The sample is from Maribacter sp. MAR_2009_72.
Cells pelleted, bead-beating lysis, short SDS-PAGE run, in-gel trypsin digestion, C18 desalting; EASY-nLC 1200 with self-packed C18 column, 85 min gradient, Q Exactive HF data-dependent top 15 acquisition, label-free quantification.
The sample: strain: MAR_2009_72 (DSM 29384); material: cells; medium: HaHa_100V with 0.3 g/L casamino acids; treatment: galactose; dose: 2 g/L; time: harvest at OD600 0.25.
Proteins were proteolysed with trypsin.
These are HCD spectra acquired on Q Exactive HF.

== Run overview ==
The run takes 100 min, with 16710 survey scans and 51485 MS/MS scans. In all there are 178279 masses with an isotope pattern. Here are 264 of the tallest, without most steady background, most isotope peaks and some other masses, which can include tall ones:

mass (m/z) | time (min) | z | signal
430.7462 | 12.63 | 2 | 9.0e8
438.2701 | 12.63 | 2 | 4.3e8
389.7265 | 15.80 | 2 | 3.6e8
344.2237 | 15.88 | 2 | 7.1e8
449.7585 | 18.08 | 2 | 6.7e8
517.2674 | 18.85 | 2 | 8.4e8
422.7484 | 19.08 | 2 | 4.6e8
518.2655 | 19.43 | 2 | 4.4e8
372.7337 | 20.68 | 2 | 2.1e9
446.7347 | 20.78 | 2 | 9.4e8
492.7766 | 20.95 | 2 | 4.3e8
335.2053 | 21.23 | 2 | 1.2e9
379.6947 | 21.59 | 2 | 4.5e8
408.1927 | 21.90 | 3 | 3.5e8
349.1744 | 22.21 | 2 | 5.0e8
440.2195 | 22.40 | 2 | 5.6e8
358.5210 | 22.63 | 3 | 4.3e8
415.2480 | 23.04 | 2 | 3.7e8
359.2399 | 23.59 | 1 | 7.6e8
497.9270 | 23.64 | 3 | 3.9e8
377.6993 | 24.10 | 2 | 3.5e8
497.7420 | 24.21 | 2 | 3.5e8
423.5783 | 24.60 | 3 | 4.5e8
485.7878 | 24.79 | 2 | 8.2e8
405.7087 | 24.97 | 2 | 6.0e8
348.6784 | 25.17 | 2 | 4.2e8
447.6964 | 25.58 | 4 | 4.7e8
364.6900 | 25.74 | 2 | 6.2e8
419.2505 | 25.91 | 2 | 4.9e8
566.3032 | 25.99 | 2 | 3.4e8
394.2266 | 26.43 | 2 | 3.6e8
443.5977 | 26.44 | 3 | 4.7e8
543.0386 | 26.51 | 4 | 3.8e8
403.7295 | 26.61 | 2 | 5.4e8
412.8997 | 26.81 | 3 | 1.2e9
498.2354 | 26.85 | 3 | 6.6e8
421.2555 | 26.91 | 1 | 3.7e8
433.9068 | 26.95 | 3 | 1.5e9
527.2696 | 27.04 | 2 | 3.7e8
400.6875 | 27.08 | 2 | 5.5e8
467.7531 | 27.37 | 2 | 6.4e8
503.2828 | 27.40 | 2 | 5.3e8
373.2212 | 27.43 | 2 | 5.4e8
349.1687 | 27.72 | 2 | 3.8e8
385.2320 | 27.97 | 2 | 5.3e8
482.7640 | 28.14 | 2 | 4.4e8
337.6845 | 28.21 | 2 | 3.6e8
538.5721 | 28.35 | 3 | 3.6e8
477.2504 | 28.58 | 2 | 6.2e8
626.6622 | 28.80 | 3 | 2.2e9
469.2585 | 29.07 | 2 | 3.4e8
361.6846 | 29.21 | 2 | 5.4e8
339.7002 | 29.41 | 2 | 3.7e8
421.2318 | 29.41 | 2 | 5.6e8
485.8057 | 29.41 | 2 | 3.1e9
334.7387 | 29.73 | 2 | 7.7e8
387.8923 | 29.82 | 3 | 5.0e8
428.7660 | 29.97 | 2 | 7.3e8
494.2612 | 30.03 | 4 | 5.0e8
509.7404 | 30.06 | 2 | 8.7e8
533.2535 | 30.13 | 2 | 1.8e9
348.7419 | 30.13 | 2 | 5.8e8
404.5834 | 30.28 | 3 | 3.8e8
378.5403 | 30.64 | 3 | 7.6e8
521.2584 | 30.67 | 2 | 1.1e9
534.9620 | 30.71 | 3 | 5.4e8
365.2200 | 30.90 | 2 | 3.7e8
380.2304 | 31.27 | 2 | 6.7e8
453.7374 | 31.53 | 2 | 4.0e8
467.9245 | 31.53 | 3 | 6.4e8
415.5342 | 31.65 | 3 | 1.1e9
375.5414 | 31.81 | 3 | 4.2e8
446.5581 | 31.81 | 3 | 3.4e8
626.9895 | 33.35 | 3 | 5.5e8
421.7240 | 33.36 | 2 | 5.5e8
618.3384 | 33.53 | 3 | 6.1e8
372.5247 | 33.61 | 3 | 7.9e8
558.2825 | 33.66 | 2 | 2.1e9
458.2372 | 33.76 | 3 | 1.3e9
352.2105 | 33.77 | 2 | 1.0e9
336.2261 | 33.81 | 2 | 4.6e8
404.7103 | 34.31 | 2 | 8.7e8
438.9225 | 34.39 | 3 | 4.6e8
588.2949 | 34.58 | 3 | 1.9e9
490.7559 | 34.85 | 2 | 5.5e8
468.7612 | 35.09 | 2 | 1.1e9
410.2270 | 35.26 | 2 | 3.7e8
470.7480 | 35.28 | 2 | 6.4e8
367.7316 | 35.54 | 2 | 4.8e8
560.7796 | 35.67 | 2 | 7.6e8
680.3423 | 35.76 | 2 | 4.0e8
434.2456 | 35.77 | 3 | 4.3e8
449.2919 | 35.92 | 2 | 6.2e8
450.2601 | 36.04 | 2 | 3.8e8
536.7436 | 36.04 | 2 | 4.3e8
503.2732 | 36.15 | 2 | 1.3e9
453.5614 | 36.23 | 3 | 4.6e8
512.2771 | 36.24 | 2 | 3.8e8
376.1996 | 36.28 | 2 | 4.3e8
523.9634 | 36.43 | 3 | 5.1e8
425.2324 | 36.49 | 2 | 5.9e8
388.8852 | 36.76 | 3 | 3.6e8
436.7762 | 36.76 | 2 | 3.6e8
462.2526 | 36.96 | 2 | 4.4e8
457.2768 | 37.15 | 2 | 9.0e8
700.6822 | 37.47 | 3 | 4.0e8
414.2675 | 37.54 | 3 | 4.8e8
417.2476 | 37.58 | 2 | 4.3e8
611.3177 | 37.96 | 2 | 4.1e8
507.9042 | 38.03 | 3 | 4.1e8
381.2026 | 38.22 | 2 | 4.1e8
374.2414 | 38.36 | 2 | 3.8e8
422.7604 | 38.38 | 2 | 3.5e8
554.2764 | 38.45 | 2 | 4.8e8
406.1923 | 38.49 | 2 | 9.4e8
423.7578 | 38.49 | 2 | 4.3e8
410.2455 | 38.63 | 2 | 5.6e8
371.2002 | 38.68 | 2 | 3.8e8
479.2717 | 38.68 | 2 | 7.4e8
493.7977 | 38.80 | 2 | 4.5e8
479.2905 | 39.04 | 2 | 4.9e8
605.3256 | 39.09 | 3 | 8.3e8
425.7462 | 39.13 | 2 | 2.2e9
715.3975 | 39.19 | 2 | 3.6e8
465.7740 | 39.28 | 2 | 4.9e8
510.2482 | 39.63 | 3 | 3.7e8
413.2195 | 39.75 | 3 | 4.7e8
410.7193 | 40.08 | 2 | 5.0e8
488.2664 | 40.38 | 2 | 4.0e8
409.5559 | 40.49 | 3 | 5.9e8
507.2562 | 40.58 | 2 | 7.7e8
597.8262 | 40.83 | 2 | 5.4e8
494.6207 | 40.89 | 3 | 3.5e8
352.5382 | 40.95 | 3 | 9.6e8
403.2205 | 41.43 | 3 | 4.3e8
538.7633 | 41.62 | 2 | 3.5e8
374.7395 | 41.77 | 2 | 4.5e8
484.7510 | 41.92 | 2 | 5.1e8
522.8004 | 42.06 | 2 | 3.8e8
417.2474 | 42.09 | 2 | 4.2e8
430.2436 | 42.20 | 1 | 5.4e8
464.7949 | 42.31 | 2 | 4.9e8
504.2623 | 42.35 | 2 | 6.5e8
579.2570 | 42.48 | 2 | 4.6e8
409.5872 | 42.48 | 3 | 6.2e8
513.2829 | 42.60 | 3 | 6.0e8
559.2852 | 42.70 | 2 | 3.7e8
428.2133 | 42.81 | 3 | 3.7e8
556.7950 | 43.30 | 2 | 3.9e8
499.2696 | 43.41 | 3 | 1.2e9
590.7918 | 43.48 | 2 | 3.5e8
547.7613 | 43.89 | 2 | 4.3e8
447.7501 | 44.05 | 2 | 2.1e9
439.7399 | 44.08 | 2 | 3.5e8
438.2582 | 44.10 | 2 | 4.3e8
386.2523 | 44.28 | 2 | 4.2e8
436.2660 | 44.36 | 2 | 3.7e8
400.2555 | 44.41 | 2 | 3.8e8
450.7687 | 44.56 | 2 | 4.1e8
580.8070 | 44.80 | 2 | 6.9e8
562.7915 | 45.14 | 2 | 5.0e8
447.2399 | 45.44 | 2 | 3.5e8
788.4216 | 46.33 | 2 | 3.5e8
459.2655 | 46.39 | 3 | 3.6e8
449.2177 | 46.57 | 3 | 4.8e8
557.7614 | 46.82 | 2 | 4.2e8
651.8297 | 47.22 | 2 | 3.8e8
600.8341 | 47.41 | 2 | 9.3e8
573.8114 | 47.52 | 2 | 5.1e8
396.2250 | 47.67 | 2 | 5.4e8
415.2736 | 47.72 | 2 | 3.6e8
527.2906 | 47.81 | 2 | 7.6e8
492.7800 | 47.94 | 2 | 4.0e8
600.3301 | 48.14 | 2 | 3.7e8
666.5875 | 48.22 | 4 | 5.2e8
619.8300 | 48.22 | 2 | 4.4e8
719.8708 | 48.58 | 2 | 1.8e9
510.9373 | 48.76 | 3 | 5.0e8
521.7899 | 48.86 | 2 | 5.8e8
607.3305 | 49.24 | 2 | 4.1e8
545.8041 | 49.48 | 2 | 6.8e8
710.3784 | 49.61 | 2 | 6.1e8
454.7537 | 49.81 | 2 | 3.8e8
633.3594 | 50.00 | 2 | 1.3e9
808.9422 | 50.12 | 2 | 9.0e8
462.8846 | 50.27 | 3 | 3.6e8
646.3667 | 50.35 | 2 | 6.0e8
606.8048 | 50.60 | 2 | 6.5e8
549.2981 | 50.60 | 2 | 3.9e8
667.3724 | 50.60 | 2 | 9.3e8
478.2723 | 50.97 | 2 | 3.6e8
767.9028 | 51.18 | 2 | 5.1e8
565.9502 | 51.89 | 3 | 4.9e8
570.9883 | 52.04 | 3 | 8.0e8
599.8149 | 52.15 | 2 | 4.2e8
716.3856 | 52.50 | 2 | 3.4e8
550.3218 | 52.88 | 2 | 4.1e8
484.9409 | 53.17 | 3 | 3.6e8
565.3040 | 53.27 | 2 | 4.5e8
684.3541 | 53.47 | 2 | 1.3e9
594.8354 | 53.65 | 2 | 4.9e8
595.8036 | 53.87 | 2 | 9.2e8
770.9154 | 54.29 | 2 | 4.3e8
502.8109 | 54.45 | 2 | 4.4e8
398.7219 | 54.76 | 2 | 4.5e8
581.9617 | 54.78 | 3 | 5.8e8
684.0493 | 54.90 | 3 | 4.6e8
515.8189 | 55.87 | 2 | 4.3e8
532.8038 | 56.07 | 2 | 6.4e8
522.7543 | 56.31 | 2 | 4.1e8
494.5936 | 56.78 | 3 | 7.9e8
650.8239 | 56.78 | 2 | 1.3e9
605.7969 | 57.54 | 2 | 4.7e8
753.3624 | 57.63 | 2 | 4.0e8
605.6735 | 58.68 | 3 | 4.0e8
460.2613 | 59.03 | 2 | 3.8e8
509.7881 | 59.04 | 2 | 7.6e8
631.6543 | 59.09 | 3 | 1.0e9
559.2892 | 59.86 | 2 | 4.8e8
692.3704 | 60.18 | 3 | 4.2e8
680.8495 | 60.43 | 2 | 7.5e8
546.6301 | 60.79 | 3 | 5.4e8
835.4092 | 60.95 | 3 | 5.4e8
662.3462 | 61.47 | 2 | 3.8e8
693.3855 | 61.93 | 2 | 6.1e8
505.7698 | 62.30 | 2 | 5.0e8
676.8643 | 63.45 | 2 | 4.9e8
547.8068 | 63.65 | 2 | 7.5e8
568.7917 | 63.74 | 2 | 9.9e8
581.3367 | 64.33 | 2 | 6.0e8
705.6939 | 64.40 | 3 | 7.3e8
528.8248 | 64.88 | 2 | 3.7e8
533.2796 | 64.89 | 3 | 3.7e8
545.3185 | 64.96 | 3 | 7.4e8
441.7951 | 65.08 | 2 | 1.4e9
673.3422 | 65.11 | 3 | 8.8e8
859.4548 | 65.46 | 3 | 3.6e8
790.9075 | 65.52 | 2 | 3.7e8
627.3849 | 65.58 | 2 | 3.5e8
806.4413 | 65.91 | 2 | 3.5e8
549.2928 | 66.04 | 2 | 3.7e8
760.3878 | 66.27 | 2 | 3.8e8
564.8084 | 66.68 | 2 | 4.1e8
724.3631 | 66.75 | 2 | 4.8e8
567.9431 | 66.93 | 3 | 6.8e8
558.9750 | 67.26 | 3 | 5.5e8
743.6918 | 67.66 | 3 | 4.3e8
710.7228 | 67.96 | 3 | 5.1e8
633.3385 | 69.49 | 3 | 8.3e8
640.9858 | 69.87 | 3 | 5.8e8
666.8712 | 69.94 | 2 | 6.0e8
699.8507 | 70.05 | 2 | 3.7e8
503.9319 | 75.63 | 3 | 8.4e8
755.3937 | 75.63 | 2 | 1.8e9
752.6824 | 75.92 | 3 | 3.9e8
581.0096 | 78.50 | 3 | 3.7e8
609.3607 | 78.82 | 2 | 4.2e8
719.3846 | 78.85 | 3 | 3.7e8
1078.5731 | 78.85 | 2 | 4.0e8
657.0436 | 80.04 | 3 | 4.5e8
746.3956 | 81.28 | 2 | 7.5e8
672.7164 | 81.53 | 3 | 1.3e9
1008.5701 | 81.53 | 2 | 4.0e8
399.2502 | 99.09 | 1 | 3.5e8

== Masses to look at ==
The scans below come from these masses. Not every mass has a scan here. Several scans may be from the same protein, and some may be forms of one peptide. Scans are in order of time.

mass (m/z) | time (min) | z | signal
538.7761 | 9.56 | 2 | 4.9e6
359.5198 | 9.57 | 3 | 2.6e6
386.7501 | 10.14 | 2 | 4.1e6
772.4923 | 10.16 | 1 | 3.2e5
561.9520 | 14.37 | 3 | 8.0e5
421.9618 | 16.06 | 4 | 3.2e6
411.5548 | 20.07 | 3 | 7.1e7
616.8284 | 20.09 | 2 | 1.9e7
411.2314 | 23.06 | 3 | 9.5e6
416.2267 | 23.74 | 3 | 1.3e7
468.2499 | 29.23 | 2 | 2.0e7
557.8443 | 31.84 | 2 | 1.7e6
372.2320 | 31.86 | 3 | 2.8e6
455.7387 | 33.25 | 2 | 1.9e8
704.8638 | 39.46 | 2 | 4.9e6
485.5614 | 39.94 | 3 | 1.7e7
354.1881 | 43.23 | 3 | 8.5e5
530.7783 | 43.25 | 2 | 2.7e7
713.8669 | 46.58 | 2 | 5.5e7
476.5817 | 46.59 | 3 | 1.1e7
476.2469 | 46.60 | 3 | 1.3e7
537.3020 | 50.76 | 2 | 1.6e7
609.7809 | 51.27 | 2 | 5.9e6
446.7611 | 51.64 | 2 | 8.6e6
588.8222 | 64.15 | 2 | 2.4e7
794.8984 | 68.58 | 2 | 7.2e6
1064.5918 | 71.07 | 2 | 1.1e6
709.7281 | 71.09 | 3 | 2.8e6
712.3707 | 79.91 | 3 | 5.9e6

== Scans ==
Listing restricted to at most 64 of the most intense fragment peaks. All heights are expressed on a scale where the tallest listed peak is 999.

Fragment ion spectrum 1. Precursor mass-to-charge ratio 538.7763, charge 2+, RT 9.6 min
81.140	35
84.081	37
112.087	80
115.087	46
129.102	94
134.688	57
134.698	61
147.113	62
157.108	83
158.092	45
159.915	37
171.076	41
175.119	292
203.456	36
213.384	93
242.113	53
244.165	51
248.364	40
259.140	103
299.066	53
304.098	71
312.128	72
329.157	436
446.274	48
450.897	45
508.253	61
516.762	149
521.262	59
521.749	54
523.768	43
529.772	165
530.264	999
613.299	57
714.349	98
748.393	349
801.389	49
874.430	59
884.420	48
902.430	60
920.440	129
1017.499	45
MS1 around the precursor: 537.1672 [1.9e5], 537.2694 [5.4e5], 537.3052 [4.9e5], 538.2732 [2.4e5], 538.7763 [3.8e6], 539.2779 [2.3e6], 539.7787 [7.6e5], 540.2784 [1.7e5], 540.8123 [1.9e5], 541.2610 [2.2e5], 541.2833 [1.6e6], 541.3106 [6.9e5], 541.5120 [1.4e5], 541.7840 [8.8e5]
Candidate peptides:
* RGDIGNTSTR, secure, 99%
Protein: Orotidine 5'-phosphate decarboxylase (pyrF, A0ABY0UMH1, Maribacter dokdonensis)
Fragment ions:
- R-NH3 immonium, 112.087
- y1-H2O, 157.108
- y1-NH3, 158.092
- y1, 175.119
- y2-NH3, 259.140
- b3-NH3, 312.128
- b3, 329.157
- precursor-H2O^2, 529.772
- precursor-NH3^2, 530.264
- b6, 613.299
- b7, 714.349
- y7, 748.393
- b8, 801.389
- a9, 874.430
- b9-H2O, 884.420
- b9, 902.430
- y9, 920.440

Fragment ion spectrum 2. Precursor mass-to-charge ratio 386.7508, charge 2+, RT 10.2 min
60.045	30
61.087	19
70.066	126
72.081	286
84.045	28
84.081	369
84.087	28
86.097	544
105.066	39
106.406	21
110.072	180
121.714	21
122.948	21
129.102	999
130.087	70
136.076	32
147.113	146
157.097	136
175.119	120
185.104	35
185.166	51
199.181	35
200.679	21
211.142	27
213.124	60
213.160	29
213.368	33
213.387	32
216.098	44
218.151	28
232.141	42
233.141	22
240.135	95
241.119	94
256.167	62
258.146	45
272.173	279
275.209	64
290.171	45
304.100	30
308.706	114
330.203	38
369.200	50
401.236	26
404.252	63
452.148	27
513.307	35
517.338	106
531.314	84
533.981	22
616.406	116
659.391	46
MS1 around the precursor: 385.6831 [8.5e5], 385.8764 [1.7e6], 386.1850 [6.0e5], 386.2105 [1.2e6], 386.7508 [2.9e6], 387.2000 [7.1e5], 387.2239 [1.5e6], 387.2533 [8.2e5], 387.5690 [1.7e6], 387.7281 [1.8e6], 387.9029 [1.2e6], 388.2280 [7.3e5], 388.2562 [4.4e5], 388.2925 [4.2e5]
Candidate peptides:
* GVVIEKK, secure, 98%
Fragment ions:
- V immonium, 72.081
- E-H2O immonium, 84.045
- K-NH3 immonium, 84.081
- L/I immonium, 86.097
- a2, 129.102
- y1-NH3, 130.087
- y1, 147.113
- b2, 157.097
- internal VI-CO, 185.166
- internal VI, 213.160
- internal EK-H2O, 240.135
- b3, 256.167
- internal EK, 258.146
- y2, 275.209
- y5^2, 308.706
- y3, 404.252
- y4, 517.338
- y5, 616.406

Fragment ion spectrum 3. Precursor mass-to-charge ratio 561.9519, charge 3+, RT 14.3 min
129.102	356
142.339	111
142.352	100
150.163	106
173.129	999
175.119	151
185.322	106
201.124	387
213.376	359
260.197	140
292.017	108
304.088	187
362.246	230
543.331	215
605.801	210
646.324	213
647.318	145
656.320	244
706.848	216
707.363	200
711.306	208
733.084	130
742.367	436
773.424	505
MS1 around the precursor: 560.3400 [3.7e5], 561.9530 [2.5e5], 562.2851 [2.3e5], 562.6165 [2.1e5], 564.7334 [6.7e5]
Candidate peptides:
* SLATTGGHADPTNGTRK, probable, 90%
Fragment ions:
- y1-H2O, 129.102
- a2, 173.129
- b2, 201.124
- y12^2, 605.801
- y13-H2O^2, 647.318
- y13^2, 656.320
- y14^2, 706.848
- y15^2, 742.367
- y7, 773.424

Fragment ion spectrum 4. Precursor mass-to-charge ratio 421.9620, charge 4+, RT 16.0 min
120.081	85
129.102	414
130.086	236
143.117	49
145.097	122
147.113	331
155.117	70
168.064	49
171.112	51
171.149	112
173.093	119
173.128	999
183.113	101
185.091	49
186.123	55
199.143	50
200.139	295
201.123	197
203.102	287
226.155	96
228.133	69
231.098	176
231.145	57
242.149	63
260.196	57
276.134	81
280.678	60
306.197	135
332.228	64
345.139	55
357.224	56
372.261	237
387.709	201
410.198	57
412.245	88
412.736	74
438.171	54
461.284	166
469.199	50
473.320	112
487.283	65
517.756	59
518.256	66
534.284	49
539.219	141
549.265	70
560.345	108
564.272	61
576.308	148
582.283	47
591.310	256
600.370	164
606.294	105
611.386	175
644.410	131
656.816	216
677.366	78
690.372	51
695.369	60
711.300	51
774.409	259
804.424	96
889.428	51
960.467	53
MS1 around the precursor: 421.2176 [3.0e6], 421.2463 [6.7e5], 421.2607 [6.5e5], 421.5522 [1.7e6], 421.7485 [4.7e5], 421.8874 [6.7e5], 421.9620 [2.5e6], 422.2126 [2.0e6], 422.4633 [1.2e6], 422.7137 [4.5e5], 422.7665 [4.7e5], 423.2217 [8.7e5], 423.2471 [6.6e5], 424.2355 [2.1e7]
Relative to scan 3, the neutral mass is about 0.99 Da heavier. The peaks in common include that scan's b2. Shifted by that mass, divided by the ion's charge: scan 3's y7 to 774.409, y12^2 to 606.294, y13^2 to 656.816.
Candidate peptides:
* SLATTGGHADPTN[+0.9840]GTRK, secure, 99%
Fragment ions:
- y1-H2O, 129.102
- y1-NH3, 130.086
- y1, 147.113
- a2, 173.128
- b2-H2O, 183.113
- b2, 201.123
- y4^2, 231.145
- y7^2, 387.709
- y4, 461.284
- y10^2, 549.265
- y5, 576.308
- y12^2, 606.294
- y13^2, 656.816
- y6, 677.366
- y7, 774.409
- y8, 889.428
- y9, 960.467

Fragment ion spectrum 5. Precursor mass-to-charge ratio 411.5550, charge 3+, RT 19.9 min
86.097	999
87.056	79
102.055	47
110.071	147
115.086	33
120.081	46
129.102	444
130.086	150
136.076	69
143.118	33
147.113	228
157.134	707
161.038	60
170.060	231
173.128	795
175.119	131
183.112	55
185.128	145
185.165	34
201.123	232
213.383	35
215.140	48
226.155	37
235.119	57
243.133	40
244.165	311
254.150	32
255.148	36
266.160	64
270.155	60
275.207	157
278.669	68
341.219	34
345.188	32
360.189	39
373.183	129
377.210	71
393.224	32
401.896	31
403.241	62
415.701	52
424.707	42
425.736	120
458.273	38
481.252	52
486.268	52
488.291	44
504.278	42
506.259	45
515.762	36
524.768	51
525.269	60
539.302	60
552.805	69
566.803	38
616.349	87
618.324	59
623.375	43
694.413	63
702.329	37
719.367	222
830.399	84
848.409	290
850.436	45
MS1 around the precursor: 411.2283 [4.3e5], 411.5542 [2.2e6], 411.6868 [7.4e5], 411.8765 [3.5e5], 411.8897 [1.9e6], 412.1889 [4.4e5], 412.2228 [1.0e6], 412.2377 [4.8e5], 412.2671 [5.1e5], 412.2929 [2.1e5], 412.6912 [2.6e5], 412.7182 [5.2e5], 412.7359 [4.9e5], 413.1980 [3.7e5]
Candidate peptides:
* ALSLETNNDKK, secure, 99%
Fragment ions:
- L/I immonium, 86.097
- N immonium, 87.056
- E immonium, 102.055
- y1-H2O, 129.102
- y1-NH3, 130.086
- y1, 147.113
- a2, 157.134
- internal LS-CO, 173.128
- internal LS-H2O, 183.112
- b2, 185.128
- internal LS, 201.123
- internal LE-CO, 215.140
- internal LE, 243.133
- a3, 244.165
- b3-H2O, 254.150
- y2, 275.207
- y6^2, 360.189
- y7-H2O^2, 415.701
- y7^2, 424.707
- y8^2, 481.252
- y4-H2O, 486.268
- y4, 504.278
- y9-H2O^2, 515.762
- y9^2, 524.768
- y9^2+i, 525.269
- y5, 618.324
- y6, 719.367
- y7-H2O, 830.399
- y7, 848.409

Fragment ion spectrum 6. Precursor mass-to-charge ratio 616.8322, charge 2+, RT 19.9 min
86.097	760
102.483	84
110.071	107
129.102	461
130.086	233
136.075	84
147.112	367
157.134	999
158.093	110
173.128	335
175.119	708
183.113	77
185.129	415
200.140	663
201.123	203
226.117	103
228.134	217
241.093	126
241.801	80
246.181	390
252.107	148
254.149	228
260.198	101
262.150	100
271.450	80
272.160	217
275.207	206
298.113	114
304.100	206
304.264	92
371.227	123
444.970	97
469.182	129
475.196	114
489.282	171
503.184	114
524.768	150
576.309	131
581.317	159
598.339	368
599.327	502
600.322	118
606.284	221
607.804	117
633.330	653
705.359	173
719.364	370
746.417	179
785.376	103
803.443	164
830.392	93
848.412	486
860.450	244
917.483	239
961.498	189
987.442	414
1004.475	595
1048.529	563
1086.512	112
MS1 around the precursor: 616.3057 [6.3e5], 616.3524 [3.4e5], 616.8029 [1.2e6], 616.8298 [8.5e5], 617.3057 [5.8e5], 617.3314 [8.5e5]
The same neutral mass as scan 5, at another charge and at about the same time. Shared peaks include that scan's b2, y1, y2, y6, y7 and y9^2.
Candidate peptides:
* ALSLETNNDKK, probable, 90%
Fragment ions:
- L/I immonium, 86.097
- y1-H2O, 129.102
- y1-NH3, 130.086
- y1, 147.112
- a2, 157.134
- b2, 185.129
- b3-H2O, 254.149
- b3, 272.160
- y2, 275.207
- y9^2, 524.768
- y10^2, 581.317
- y6, 719.364
- y7-H2O, 830.392
- y7, 848.412
- y8, 961.498
- y9, 1048.529

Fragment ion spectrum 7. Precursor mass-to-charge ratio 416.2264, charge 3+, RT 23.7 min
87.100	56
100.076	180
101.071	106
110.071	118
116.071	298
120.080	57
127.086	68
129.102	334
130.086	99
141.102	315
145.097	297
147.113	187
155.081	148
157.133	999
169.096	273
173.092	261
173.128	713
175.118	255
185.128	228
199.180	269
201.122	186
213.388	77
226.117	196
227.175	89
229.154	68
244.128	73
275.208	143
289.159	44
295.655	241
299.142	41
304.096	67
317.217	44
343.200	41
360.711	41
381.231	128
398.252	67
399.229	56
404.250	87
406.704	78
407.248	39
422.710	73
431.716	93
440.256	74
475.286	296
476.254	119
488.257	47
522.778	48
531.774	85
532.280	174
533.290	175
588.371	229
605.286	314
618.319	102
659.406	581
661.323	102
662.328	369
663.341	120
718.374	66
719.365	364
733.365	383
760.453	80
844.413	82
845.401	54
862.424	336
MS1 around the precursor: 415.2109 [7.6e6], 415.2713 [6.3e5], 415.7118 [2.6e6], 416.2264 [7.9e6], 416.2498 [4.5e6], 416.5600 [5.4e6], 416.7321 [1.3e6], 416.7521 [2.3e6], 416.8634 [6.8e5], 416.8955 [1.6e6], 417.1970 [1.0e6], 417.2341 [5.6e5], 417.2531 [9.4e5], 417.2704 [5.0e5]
Relative to scan 6, this peptide measures about 14.01 Da heavier. The peaks in common include scan 6's b2, y1, y2 and y6. Moved by the same mass, divided by the ion's charge: scan 6's y7 to 862.424, y9^2 to 531.774.
Candidate peptides:
* ALSLE[+14.0157]TNNDKK, probable, 90%
Fragment ions:
- y1-H2O, 129.102
- y1-NH3, 130.086
- y1, 147.113
- a2, 157.133
- b2, 185.128
- y4-NH3^2, 244.128
- y2, 275.208
- y7-H2O^2, 422.710
- y7^2, 431.716
- y8^2, 488.257
- y9^2, 531.774
- y5, 618.319
- y6, 719.365
- y7-H2O, 844.413
- y7-NH3, 845.401
- y7, 862.424

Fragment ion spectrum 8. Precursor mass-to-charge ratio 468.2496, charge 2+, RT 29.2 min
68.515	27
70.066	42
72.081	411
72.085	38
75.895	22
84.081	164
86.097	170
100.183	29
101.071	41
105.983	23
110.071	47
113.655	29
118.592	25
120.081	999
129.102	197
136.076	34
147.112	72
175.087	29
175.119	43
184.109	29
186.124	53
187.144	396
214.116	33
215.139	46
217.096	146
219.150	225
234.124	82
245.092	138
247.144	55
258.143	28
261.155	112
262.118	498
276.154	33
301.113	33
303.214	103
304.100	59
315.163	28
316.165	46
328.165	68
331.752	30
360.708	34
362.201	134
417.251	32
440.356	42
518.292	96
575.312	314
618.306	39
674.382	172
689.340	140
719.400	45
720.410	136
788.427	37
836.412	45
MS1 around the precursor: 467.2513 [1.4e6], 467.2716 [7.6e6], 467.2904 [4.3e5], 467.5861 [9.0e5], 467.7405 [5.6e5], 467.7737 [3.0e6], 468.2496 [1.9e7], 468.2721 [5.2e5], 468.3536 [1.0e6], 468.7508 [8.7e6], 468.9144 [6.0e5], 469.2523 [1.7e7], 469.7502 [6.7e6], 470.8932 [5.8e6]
Candidate peptides:
* FNVGGVTNK, secure, 99%
Fragment ions:
- V immonium, 72.081
- K-NH3 immonium, 84.081
- F immonium, 120.081
- y1-H2O, 129.102
- y1, 147.112
- internal NV-CO, 186.124
- internal NV, 214.116
- a2, 234.124
- b2-NH3, 245.092
- internal GVT, 258.143
- y2, 261.155
- b2, 262.118
- internal VTN, 315.163
- y3, 362.201
- y5, 518.292
- y6, 575.312
- y7, 674.382
- y8, 788.427

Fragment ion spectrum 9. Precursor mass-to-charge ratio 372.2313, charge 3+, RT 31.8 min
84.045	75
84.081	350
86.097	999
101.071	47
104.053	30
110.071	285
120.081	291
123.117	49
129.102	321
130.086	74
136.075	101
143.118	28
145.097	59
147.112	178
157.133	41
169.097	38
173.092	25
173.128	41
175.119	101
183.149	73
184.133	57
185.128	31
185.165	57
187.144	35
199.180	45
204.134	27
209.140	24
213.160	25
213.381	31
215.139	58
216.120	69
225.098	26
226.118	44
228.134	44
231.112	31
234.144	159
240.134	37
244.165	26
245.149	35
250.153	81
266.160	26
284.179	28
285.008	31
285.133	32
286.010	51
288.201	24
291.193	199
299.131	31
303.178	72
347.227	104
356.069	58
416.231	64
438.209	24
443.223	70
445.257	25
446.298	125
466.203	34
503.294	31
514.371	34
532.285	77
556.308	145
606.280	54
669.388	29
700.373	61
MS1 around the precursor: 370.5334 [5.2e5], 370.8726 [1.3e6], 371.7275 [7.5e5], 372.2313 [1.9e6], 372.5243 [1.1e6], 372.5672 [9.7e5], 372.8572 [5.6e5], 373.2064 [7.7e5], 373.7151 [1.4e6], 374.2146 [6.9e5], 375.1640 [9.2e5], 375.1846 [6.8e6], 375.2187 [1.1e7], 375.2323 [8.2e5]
Candidate peptides:
* NKAELIVLSK, secure, 99%
Fragment ions:
- E-H2O immonium, 84.045
- K-NH3 immonium, 84.081
- L/I immonium, 86.097
- y1-H2O, 129.102
- y1-NH3, 130.086
- y1, 147.112
- y4-NH3^2, 215.139
- b2-NH3, 226.118
- y2, 234.144
- y3, 347.227
- b4, 443.223
- y4, 446.298
- b5, 556.308
- b6, 669.388

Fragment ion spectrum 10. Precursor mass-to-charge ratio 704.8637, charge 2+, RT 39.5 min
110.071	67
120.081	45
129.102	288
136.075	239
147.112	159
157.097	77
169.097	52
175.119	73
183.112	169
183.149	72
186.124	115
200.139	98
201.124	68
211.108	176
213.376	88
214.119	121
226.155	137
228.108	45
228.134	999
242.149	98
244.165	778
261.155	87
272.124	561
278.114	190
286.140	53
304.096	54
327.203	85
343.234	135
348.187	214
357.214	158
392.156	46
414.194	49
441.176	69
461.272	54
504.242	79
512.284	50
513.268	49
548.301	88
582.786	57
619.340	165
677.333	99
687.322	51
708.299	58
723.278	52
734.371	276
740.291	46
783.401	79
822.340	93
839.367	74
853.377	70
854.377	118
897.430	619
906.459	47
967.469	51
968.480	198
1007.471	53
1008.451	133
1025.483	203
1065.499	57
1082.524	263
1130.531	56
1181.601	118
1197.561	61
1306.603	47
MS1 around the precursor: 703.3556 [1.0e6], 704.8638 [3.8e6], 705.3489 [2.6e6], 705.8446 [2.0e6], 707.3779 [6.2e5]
Candidate peptides:
* LNVNANYNYVPK, secure, 99%
Fragment ions:
- y1-H2O, 129.102
- Y immonium, 136.075
- y1, 147.112
- internal NV-CO, 186.124
- a2, 200.139
- b2-NH3, 211.108
- internal NV, 214.119
- y2-H2O, 226.155
- b2, 228.134
- y2, 244.165
- internal NY, 278.114
- b3, 327.203
- y3, 343.234
- internal NYN, 392.156
- internal YNY, 441.176
- b5, 512.284
- y10-NH3^2, 582.786
- y6, 783.401
- y8, 968.480
- y9-NH3, 1065.499
- y9, 1082.524
- y10, 1181.601

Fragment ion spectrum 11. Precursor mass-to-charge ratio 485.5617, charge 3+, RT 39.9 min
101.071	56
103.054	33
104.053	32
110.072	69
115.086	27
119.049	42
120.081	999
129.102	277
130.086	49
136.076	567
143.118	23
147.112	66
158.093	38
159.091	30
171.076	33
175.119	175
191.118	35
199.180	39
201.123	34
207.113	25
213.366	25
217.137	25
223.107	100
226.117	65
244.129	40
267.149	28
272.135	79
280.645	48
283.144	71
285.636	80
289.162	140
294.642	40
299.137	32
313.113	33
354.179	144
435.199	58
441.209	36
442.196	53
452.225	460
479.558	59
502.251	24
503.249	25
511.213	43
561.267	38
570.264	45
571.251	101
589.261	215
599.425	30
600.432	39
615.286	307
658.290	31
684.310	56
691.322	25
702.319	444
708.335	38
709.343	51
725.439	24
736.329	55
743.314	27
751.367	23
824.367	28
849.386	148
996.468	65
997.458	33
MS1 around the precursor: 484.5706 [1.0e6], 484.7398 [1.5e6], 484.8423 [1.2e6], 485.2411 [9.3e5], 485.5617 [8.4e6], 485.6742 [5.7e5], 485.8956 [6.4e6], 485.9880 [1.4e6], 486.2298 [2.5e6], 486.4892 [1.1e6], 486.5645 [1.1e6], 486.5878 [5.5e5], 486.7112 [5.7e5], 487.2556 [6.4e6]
Candidate peptides:
* QSDKFFSYYNR, secure, 99%
Fragment ions:
- a1, 101.071
- F immonium, 120.081
- Y immonium, 136.076
- y1-NH3, 158.093
- y1, 175.119
- internal DK, 244.129
- y2-NH3, 272.135
- y2, 289.162
- b5-H2O^2, 294.642
- b3-H2O, 313.113
- y3-NH3, 435.199
- b4-H2O, 441.209
- b4-NH3, 442.196
- y3, 452.225
- precursor-H2O^3, 479.558
- b5-NH3, 589.261
- y4, 615.286
- y5-H2O, 684.310
- y5, 702.319
- b6-NH3, 736.329
- y6, 849.386
- y7, 996.468

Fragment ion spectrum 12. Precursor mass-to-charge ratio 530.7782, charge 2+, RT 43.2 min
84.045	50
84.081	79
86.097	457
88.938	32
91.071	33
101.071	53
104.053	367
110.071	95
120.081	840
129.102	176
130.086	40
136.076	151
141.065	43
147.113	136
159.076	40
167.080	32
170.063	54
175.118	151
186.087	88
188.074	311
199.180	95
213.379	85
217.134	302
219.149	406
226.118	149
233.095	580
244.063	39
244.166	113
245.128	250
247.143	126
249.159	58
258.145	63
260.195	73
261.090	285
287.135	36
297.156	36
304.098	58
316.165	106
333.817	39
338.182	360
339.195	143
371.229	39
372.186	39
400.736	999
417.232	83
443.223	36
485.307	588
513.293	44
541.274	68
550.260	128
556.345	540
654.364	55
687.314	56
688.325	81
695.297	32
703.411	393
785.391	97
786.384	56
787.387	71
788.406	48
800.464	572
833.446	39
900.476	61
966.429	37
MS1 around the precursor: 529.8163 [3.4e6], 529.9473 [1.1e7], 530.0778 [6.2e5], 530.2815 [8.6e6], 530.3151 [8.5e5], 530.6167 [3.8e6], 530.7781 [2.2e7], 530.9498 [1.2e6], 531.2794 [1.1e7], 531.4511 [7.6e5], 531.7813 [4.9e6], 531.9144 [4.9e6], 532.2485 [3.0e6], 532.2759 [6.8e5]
Candidate peptides:
* MEPFAPQIK, secure, 99%
Fragment ions:
- E-H2O immonium, 84.045
- K-NH3 immonium, 84.081
- L/I immonium, 86.097
- Q immonium, 101.071
- M immonium, 104.053
- F immonium, 120.081
- y1-H2O, 129.102
- y1-NH3, 130.086
- y1, 147.113
- internal PF-CO, 217.134
- internal PQ, 226.118
- a2, 233.095
- internal PF, 245.128
- y2, 260.195
- b2, 261.090
- internal APQ, 297.156
- internal PFA, 316.165
- y3-NH3, 371.229
- y7^2, 400.736
- y4, 485.307
- internal PFAPQ, 541.274
- y5, 556.345
- internal PFAPQI, 654.364
- y6, 703.411
- y7, 800.464

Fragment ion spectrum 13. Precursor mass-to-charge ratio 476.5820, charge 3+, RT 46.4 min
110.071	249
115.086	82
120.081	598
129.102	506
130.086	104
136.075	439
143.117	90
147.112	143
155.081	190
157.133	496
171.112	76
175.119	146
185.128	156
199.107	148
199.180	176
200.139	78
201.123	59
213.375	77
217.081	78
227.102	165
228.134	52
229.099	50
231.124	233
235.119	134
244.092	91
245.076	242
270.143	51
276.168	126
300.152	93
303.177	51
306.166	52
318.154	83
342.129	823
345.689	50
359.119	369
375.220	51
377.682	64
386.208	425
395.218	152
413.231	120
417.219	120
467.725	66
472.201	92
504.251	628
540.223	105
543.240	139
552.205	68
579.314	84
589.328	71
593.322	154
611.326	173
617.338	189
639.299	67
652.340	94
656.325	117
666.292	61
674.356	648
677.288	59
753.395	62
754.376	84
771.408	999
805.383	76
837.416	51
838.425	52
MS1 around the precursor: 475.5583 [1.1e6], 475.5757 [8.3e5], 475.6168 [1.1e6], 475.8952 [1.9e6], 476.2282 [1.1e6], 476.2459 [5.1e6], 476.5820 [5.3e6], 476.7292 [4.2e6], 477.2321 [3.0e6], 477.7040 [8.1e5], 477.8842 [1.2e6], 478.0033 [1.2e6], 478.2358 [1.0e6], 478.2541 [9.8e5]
Candidate peptides:
* ALDENLPGLSNQR with an M+1 precursor, secure, 99%
Fragment ions:
- a2, 157.133
- y1, 175.119
- b2, 185.128
- b3, 300.152
- y2, 303.177
- internal DEN, 359.119
- y7^2, 386.208
- y3, 417.219
- internal LDEN, 472.201
- y4, 504.251
- b5, 543.240
- y5, 617.338
- b6-NH3, 639.299
- b6, 656.325
- y6, 674.356
- y7-H2O, 753.395
- y7-NH3, 754.376
- y7, 771.408

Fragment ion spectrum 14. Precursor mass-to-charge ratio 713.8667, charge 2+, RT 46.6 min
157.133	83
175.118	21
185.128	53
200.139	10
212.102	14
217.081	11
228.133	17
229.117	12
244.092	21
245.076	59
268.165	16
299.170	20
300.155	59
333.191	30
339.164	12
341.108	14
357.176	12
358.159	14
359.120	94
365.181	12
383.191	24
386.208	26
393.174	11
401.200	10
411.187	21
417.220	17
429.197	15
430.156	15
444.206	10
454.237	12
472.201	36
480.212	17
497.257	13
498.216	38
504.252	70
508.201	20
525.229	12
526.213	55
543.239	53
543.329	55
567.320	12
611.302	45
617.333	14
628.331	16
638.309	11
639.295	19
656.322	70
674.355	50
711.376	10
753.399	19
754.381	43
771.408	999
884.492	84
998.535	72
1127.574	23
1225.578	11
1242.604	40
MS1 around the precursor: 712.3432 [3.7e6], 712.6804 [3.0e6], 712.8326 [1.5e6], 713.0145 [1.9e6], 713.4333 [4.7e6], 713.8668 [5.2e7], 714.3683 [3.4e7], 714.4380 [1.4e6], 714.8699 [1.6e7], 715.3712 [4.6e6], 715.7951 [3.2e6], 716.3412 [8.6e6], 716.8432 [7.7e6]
Candidate peptides:
* ALDENLPGLSNQR, secure, 99%
Fragment ions:
- a2, 157.133
- y1, 175.118
- b2, 185.128
- internal NL-CO, 200.139
- internal DE-CO, 217.081
- internal NL, 228.133
- internal LD, 229.117
- internal EN, 244.092
- internal DE, 245.076
- internal LPG, 268.165
- b3, 300.155
- internal ENL-H2O, 339.164
- internal DEN-H2O, 341.108
- internal ENL, 357.176
- internal LDE, 358.159
- internal DEN, 359.120
- y7^2, 386.208
- a4, 401.200
- b4-H2O, 411.187
- y3, 417.220
- b4, 429.197
- internal LDEN, 472.201
- y4, 504.252
- b5-H2O, 525.229
- b5-NH3, 526.213
- b5, 543.239
- y5, 617.333
- a6, 628.331
- b6-H2O, 638.309
- b6-NH3, 639.295
- b6, 656.322
- y6, 674.355
- y7-H2O, 753.399
- y7-NH3, 754.381
- y7, 771.408
- y8, 884.492
- y9, 998.535
- y10, 1127.574
- y11-NH3, 1225.578
- y11, 1242.604

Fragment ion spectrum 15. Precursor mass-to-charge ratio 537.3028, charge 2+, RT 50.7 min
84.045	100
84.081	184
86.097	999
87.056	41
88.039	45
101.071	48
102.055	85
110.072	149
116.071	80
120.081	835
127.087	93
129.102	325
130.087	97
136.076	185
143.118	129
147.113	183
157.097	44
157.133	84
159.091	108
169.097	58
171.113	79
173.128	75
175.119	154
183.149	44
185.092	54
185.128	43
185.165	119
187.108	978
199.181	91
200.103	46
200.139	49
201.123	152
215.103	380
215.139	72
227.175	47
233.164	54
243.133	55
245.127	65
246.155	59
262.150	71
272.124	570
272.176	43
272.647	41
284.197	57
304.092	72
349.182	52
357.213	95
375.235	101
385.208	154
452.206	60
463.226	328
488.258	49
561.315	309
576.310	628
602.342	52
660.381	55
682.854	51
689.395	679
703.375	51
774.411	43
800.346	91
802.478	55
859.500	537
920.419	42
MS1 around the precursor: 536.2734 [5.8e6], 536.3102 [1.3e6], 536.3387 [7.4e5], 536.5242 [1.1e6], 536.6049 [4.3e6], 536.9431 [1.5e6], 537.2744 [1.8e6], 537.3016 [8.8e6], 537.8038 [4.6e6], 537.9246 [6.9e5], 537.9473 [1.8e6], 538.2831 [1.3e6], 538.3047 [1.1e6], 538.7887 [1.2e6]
Candidate peptides:
* DVGLLINSSR, secure, 99%
Protein: Orotidine 5'-phosphate decarboxylase (pyrF, A0ABY0UMH1, Maribacter dokdonensis)
Fragment ions:
- L/I immonium, 86.097
- N immonium, 87.056
- a1, 88.039
- internal VG-CO, 129.102
- internal GL-CO, 143.118
- internal VG, 157.097
- internal GL, 171.113
- y1, 175.119
- a2, 187.108
- internal LL-CO, 199.181
- b2, 215.103
- internal LL, 227.175
- y2-NH3, 245.127
- y2, 262.150
- b3, 272.124
- internal GLL, 284.197
- y3, 349.182
- a4, 357.213
- b4, 385.208
- y4, 463.226
- y5, 576.310
- y6, 689.395
- y7, 802.478
- y8, 859.500

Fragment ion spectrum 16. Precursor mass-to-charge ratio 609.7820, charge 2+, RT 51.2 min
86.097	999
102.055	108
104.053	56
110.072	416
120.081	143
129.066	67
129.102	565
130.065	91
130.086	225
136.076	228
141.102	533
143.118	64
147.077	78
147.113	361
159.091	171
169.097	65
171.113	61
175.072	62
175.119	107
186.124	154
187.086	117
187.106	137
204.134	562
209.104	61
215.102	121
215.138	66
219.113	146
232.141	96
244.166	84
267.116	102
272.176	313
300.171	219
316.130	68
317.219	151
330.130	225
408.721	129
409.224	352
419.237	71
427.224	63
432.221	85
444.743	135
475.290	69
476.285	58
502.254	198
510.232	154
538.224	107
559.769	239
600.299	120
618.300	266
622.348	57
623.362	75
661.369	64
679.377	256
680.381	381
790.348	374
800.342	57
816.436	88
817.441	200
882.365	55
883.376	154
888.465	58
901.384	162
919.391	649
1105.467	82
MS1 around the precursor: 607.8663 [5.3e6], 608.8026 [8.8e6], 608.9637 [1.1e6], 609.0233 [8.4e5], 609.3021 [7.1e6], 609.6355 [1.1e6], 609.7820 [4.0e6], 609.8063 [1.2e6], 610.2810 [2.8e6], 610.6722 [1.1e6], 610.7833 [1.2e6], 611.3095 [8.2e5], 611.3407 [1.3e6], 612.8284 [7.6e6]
Candidate peptides:
* IWEGDWAEGR, secure, 99%
Fragment ions:
- L/I immonium, 86.097
- E immonium, 102.055
- W immonium, 159.091
- y1, 175.119
- y2, 232.141
- a2, 272.176
- b2, 300.171
- y4, 432.221
- y5, 618.300
- y7, 790.348
- y8-H2O, 901.384
- y8, 919.391
- y9, 1105.467

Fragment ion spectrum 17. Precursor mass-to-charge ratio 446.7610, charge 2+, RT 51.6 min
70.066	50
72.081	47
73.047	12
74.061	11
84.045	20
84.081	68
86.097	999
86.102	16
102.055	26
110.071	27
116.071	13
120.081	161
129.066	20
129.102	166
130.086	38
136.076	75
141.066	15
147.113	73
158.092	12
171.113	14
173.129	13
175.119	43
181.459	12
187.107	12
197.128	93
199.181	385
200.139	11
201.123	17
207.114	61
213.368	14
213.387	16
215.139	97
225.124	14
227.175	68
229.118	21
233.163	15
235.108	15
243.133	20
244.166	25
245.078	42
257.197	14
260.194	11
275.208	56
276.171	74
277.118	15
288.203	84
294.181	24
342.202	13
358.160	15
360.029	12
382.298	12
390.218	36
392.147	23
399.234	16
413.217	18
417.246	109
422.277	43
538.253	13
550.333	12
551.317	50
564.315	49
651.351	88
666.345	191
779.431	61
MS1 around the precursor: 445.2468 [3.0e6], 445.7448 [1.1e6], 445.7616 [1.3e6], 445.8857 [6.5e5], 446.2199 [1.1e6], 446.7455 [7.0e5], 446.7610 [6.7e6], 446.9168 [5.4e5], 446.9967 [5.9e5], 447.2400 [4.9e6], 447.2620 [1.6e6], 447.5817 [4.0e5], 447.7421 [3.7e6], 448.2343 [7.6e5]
Candidate peptides:
* LIDFEKK, favoured, 65%
Protein: RNA polymerase, sigma subunit, SigZ (SAMN05192540_3533, A0A1H4TP35, Maribacter dokdonensis), if the peptide is right
Fragment ions:
- E-H2O immonium, 84.045
- K-NH3 immonium, 84.081
- L/I immonium, 86.097
- E immonium, 102.055
- F immonium, 120.081
- y1-H2O, 129.102
- y1-NH3, 130.086
- y1, 147.113
- a2, 199.181
- internal ID-CO, 201.123
- b2, 227.175
- internal ID, 229.118
- y2-H2O, 257.197
- y2, 275.208
- internal FE, 277.118
- b3, 342.202
- y6^2, 390.218
- internal DFE, 392.147
- y4, 551.317
- y5, 666.345
- y6, 779.431

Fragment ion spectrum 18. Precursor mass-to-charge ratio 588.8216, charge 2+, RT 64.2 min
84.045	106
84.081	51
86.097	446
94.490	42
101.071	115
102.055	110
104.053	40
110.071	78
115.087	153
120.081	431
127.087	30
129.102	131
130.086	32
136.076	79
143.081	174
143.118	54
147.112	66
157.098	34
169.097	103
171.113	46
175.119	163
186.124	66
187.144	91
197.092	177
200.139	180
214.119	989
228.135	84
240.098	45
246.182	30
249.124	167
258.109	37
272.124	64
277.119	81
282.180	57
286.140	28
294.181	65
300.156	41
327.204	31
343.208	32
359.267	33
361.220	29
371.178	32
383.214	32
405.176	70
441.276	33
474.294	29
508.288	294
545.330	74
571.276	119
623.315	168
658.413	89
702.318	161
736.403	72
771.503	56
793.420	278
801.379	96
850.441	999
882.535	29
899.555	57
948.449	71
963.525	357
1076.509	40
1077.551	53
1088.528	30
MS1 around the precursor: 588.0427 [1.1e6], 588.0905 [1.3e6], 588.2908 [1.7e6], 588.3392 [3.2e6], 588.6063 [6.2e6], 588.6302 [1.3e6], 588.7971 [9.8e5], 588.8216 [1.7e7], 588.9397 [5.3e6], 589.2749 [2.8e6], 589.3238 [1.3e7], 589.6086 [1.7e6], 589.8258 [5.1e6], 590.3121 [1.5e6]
Candidate peptides:
* VNIGGLDFSVR, secure, 99%
Fragment ions:
- L/I immonium, 86.097
- F immonium, 120.081
- internal IG-CO, 143.118
- internal IG, 171.113
- y1, 175.119
- a2, 186.124
- b2-NH3, 197.092
- internal NI-CO, 200.139
- b2, 214.119
- internal NI, 228.135
- internal GLD, 286.140
- b3, 327.204
- y3-H2O, 343.208
- y3, 361.220
- y4, 508.288
- y5, 623.315
- y6, 736.403
- y7, 793.420
- y8, 850.441
- y9, 963.525
Probably co-isolated: FEQLIADLVK/2 at m/z 588.34, with y1 147.112, y2 246.182, b2 277.119, y3 359.267, b3 405.176, y4 474.294, y5 545.330, y6 658.413, y8 899.555

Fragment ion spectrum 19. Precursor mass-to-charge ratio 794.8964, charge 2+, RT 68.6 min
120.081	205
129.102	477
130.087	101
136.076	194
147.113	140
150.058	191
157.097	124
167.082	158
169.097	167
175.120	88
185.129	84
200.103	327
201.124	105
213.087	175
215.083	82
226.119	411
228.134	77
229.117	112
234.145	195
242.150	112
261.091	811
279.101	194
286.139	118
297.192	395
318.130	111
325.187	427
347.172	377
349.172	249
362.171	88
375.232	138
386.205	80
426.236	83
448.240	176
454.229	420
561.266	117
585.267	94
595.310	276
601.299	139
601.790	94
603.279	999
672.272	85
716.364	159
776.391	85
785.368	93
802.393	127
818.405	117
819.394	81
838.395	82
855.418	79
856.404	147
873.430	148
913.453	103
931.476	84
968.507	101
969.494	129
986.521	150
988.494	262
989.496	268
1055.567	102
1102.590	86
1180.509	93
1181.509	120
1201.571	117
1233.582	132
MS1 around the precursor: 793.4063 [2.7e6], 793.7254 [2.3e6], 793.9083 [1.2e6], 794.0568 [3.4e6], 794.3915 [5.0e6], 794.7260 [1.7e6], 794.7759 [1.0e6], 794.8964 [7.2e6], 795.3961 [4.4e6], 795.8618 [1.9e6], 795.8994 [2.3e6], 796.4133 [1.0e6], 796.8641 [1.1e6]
Candidate peptides:
* TTDVTGNIALPAGVEM, probable, 90%
Fragment ions:
- y1, 150.058
- internal PAG, 226.119
- internal AGV, 228.134
- y2-H2O, 261.091
- y2, 279.101
- internal GVE, 286.139
- b3, 318.130
- internal PAGV, 325.187
- internal TGNI, 386.205
- internal PAGVE, 454.229
- y6-H2O, 585.267
- y6, 603.279
- y7, 716.364
- b8-NH3, 785.368
- b8, 802.393
- b9-H2O, 855.418
- b9-NH3, 856.404
- b9, 873.430
- b10-H2O, 968.507
- b10-NH3, 969.494
- b10, 986.521

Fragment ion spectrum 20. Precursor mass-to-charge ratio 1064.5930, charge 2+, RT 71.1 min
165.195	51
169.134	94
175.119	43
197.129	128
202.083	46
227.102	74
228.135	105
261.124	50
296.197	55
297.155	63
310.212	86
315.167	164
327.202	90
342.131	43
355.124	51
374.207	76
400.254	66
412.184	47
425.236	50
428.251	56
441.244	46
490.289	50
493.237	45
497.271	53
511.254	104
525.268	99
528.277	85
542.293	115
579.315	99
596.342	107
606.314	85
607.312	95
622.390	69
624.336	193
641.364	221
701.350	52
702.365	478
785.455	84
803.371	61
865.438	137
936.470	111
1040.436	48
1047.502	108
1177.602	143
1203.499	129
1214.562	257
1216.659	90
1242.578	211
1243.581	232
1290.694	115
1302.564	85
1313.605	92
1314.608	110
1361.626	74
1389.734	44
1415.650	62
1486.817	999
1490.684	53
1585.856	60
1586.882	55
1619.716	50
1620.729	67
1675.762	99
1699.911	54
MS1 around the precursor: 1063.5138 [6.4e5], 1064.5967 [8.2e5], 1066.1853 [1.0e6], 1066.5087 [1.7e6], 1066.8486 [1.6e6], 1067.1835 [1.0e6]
Candidate peptides:
* LSNLNVPVLIQAYPDELTK with an M+1 precursor, secure, 99%
Fragment ions:
- internal VP-CO, 169.134
- internal VP, 197.129
- internal SN, 202.083
- internal NL, 228.135
- internal YP, 261.124
- internal VPV, 296.197
- b3-H2O, 297.155
- internal PVL, 310.212
- b3, 315.167
- internal LNV, 327.202
- internal PDE, 342.131
- a4, 400.254
- b4, 428.251
- internal NLNV, 441.244
- y4, 490.289
- b5-NH3, 525.268
- b5, 542.293
- internal PVLIQA, 622.390
- b6-NH3, 624.336
- b6, 641.364
- y6, 702.365
- y7, 865.438
- y8, 936.470
- y9-NH3, 1047.502
- y10, 1177.602
- y11, 1290.694
- y13, 1486.817
- y14, 1585.856
- y15, 1699.911

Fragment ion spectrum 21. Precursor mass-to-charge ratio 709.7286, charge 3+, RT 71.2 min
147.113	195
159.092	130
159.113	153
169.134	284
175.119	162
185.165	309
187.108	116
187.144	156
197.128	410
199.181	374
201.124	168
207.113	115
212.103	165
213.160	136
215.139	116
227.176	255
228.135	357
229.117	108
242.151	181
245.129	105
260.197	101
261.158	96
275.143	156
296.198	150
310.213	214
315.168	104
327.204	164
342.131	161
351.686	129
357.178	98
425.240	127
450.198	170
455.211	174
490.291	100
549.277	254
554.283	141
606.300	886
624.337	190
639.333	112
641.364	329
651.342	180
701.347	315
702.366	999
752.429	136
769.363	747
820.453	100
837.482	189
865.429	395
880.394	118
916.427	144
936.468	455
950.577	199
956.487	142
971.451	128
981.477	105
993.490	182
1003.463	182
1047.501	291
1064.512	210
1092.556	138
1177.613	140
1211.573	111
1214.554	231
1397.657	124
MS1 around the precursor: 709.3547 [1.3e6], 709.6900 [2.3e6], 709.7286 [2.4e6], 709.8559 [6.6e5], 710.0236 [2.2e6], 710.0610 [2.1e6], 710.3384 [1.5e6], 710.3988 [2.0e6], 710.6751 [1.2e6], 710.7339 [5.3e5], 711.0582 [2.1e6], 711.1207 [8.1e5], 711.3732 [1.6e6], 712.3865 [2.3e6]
Candidate peptides:
* LSNLNVPVLIQAYPDELTK, secure, 98%
Fragment ions:
- y1, 147.113
- b2, 201.124
- internal VPV, 296.198
- internal PVL, 310.213
- b3, 315.168
- internal LNV, 327.204
- internal PDE, 342.131
- y6^2, 351.686
- internal PDEL, 455.211
- y4, 490.291
- b6-NH3, 624.337
- b6, 641.364
- y6, 702.366
- b8-NH3, 820.453
- b8, 837.482
- y7, 865.429
- y8, 936.468
- b9, 950.577
- y9-NH3, 1047.501
- y9, 1064.512
- y10, 1177.613

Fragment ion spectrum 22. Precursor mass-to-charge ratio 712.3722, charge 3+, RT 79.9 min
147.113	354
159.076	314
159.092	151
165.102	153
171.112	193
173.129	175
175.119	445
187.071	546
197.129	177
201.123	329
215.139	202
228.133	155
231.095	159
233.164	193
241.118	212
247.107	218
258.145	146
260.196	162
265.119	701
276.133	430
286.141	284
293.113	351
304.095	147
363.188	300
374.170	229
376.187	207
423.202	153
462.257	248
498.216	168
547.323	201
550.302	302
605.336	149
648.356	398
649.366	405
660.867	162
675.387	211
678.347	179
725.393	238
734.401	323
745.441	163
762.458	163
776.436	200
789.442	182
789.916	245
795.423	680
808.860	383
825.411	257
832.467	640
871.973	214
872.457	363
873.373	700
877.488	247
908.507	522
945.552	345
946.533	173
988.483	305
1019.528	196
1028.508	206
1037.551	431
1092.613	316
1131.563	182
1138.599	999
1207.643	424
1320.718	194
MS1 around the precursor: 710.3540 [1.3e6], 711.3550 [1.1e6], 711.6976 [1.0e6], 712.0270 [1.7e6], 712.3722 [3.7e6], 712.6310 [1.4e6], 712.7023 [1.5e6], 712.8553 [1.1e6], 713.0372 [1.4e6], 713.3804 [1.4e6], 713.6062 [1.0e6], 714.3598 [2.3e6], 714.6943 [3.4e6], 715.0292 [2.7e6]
Candidate peptides:
* EYVFQFLDFLSTQNVKR with an M+1 precursor, probable, 95%
Fragment ions:
- y1, 175.119
- a2, 265.119
- b2, 293.113
- b3-H2O, 374.170
- internal FLD, 376.187
- internal FQF, 423.202
- y11^2, 660.867
- y12-H2O^2, 725.393
- y12^2, 734.401
- y6, 745.441
- y13-NH3^2, 789.916
- y7, 832.467
- y14^2, 871.973
- y8, 945.552
- y9, 1092.613
- y10, 1207.643
- y11, 1320.718

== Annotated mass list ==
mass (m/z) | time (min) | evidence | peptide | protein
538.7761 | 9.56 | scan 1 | RGDIGNTSTR | pyrF
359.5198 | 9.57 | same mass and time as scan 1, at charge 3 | RGDIGNTSTR | pyrF
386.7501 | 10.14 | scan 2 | GVVIEKK | -
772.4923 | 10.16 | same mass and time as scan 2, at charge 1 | GVVIEKK | -
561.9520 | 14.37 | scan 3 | SLATTGGHADPTNGTRK | -
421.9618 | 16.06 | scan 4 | SLATTGGHADPTN[+0.9840]GTRK | -
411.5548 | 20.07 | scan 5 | ALSLETNNDKK | -
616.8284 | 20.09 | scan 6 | ALSLETNNDKK | -
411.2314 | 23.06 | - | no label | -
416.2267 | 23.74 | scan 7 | ALSLE[+14.0157]TNNDKK | -
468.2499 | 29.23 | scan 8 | FNVGGVTNK | -
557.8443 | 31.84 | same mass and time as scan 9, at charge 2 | NKAELIVLSK | -
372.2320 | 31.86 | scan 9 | NKAELIVLSK | -
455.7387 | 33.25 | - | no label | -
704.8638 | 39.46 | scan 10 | LNVNANYNYVPK | -
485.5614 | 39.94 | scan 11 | QSDKFFSYYNR | -
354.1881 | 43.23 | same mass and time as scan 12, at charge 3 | MEPFAPQIK | -
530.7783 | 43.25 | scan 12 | MEPFAPQIK | -
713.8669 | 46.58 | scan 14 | ALDENLPGLSNQR | -
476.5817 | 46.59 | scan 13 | ALDENLPGLSNQR with an M+1 precursor | -
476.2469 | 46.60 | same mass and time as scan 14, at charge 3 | ALDENLPGLSNQR | -
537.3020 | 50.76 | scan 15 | DVGLLINSSR | pyrF
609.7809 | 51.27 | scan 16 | IWEGDWAEGR | -
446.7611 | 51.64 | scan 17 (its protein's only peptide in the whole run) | LIDFEKK (uncertain) | RNA polymerase, sigma subunit, SigZ (A0A1H4TP35), if the peptide is right (rests on one peptide)
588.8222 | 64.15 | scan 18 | VNIGGLDFSVR | -
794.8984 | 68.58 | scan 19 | TTDVTGNIALPAGVEM | -
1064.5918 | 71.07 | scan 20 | LSNLNVPVLIQAYPDELTK with an M+1 precursor | -
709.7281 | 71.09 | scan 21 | LSNLNVPVLIQAYPDELTK | -
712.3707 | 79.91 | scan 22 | EYVFQFLDFLSTQNVKR with an M+1 precursor | -

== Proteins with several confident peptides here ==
- Scans 1 and 15: 2 peptides of Orotidine 5'-phosphate decarboxylase (pyrF, A0ABY0UMH1, Maribacter dokdonensis). These scans cover residues 97-106 and 230-239 of its 273 residues.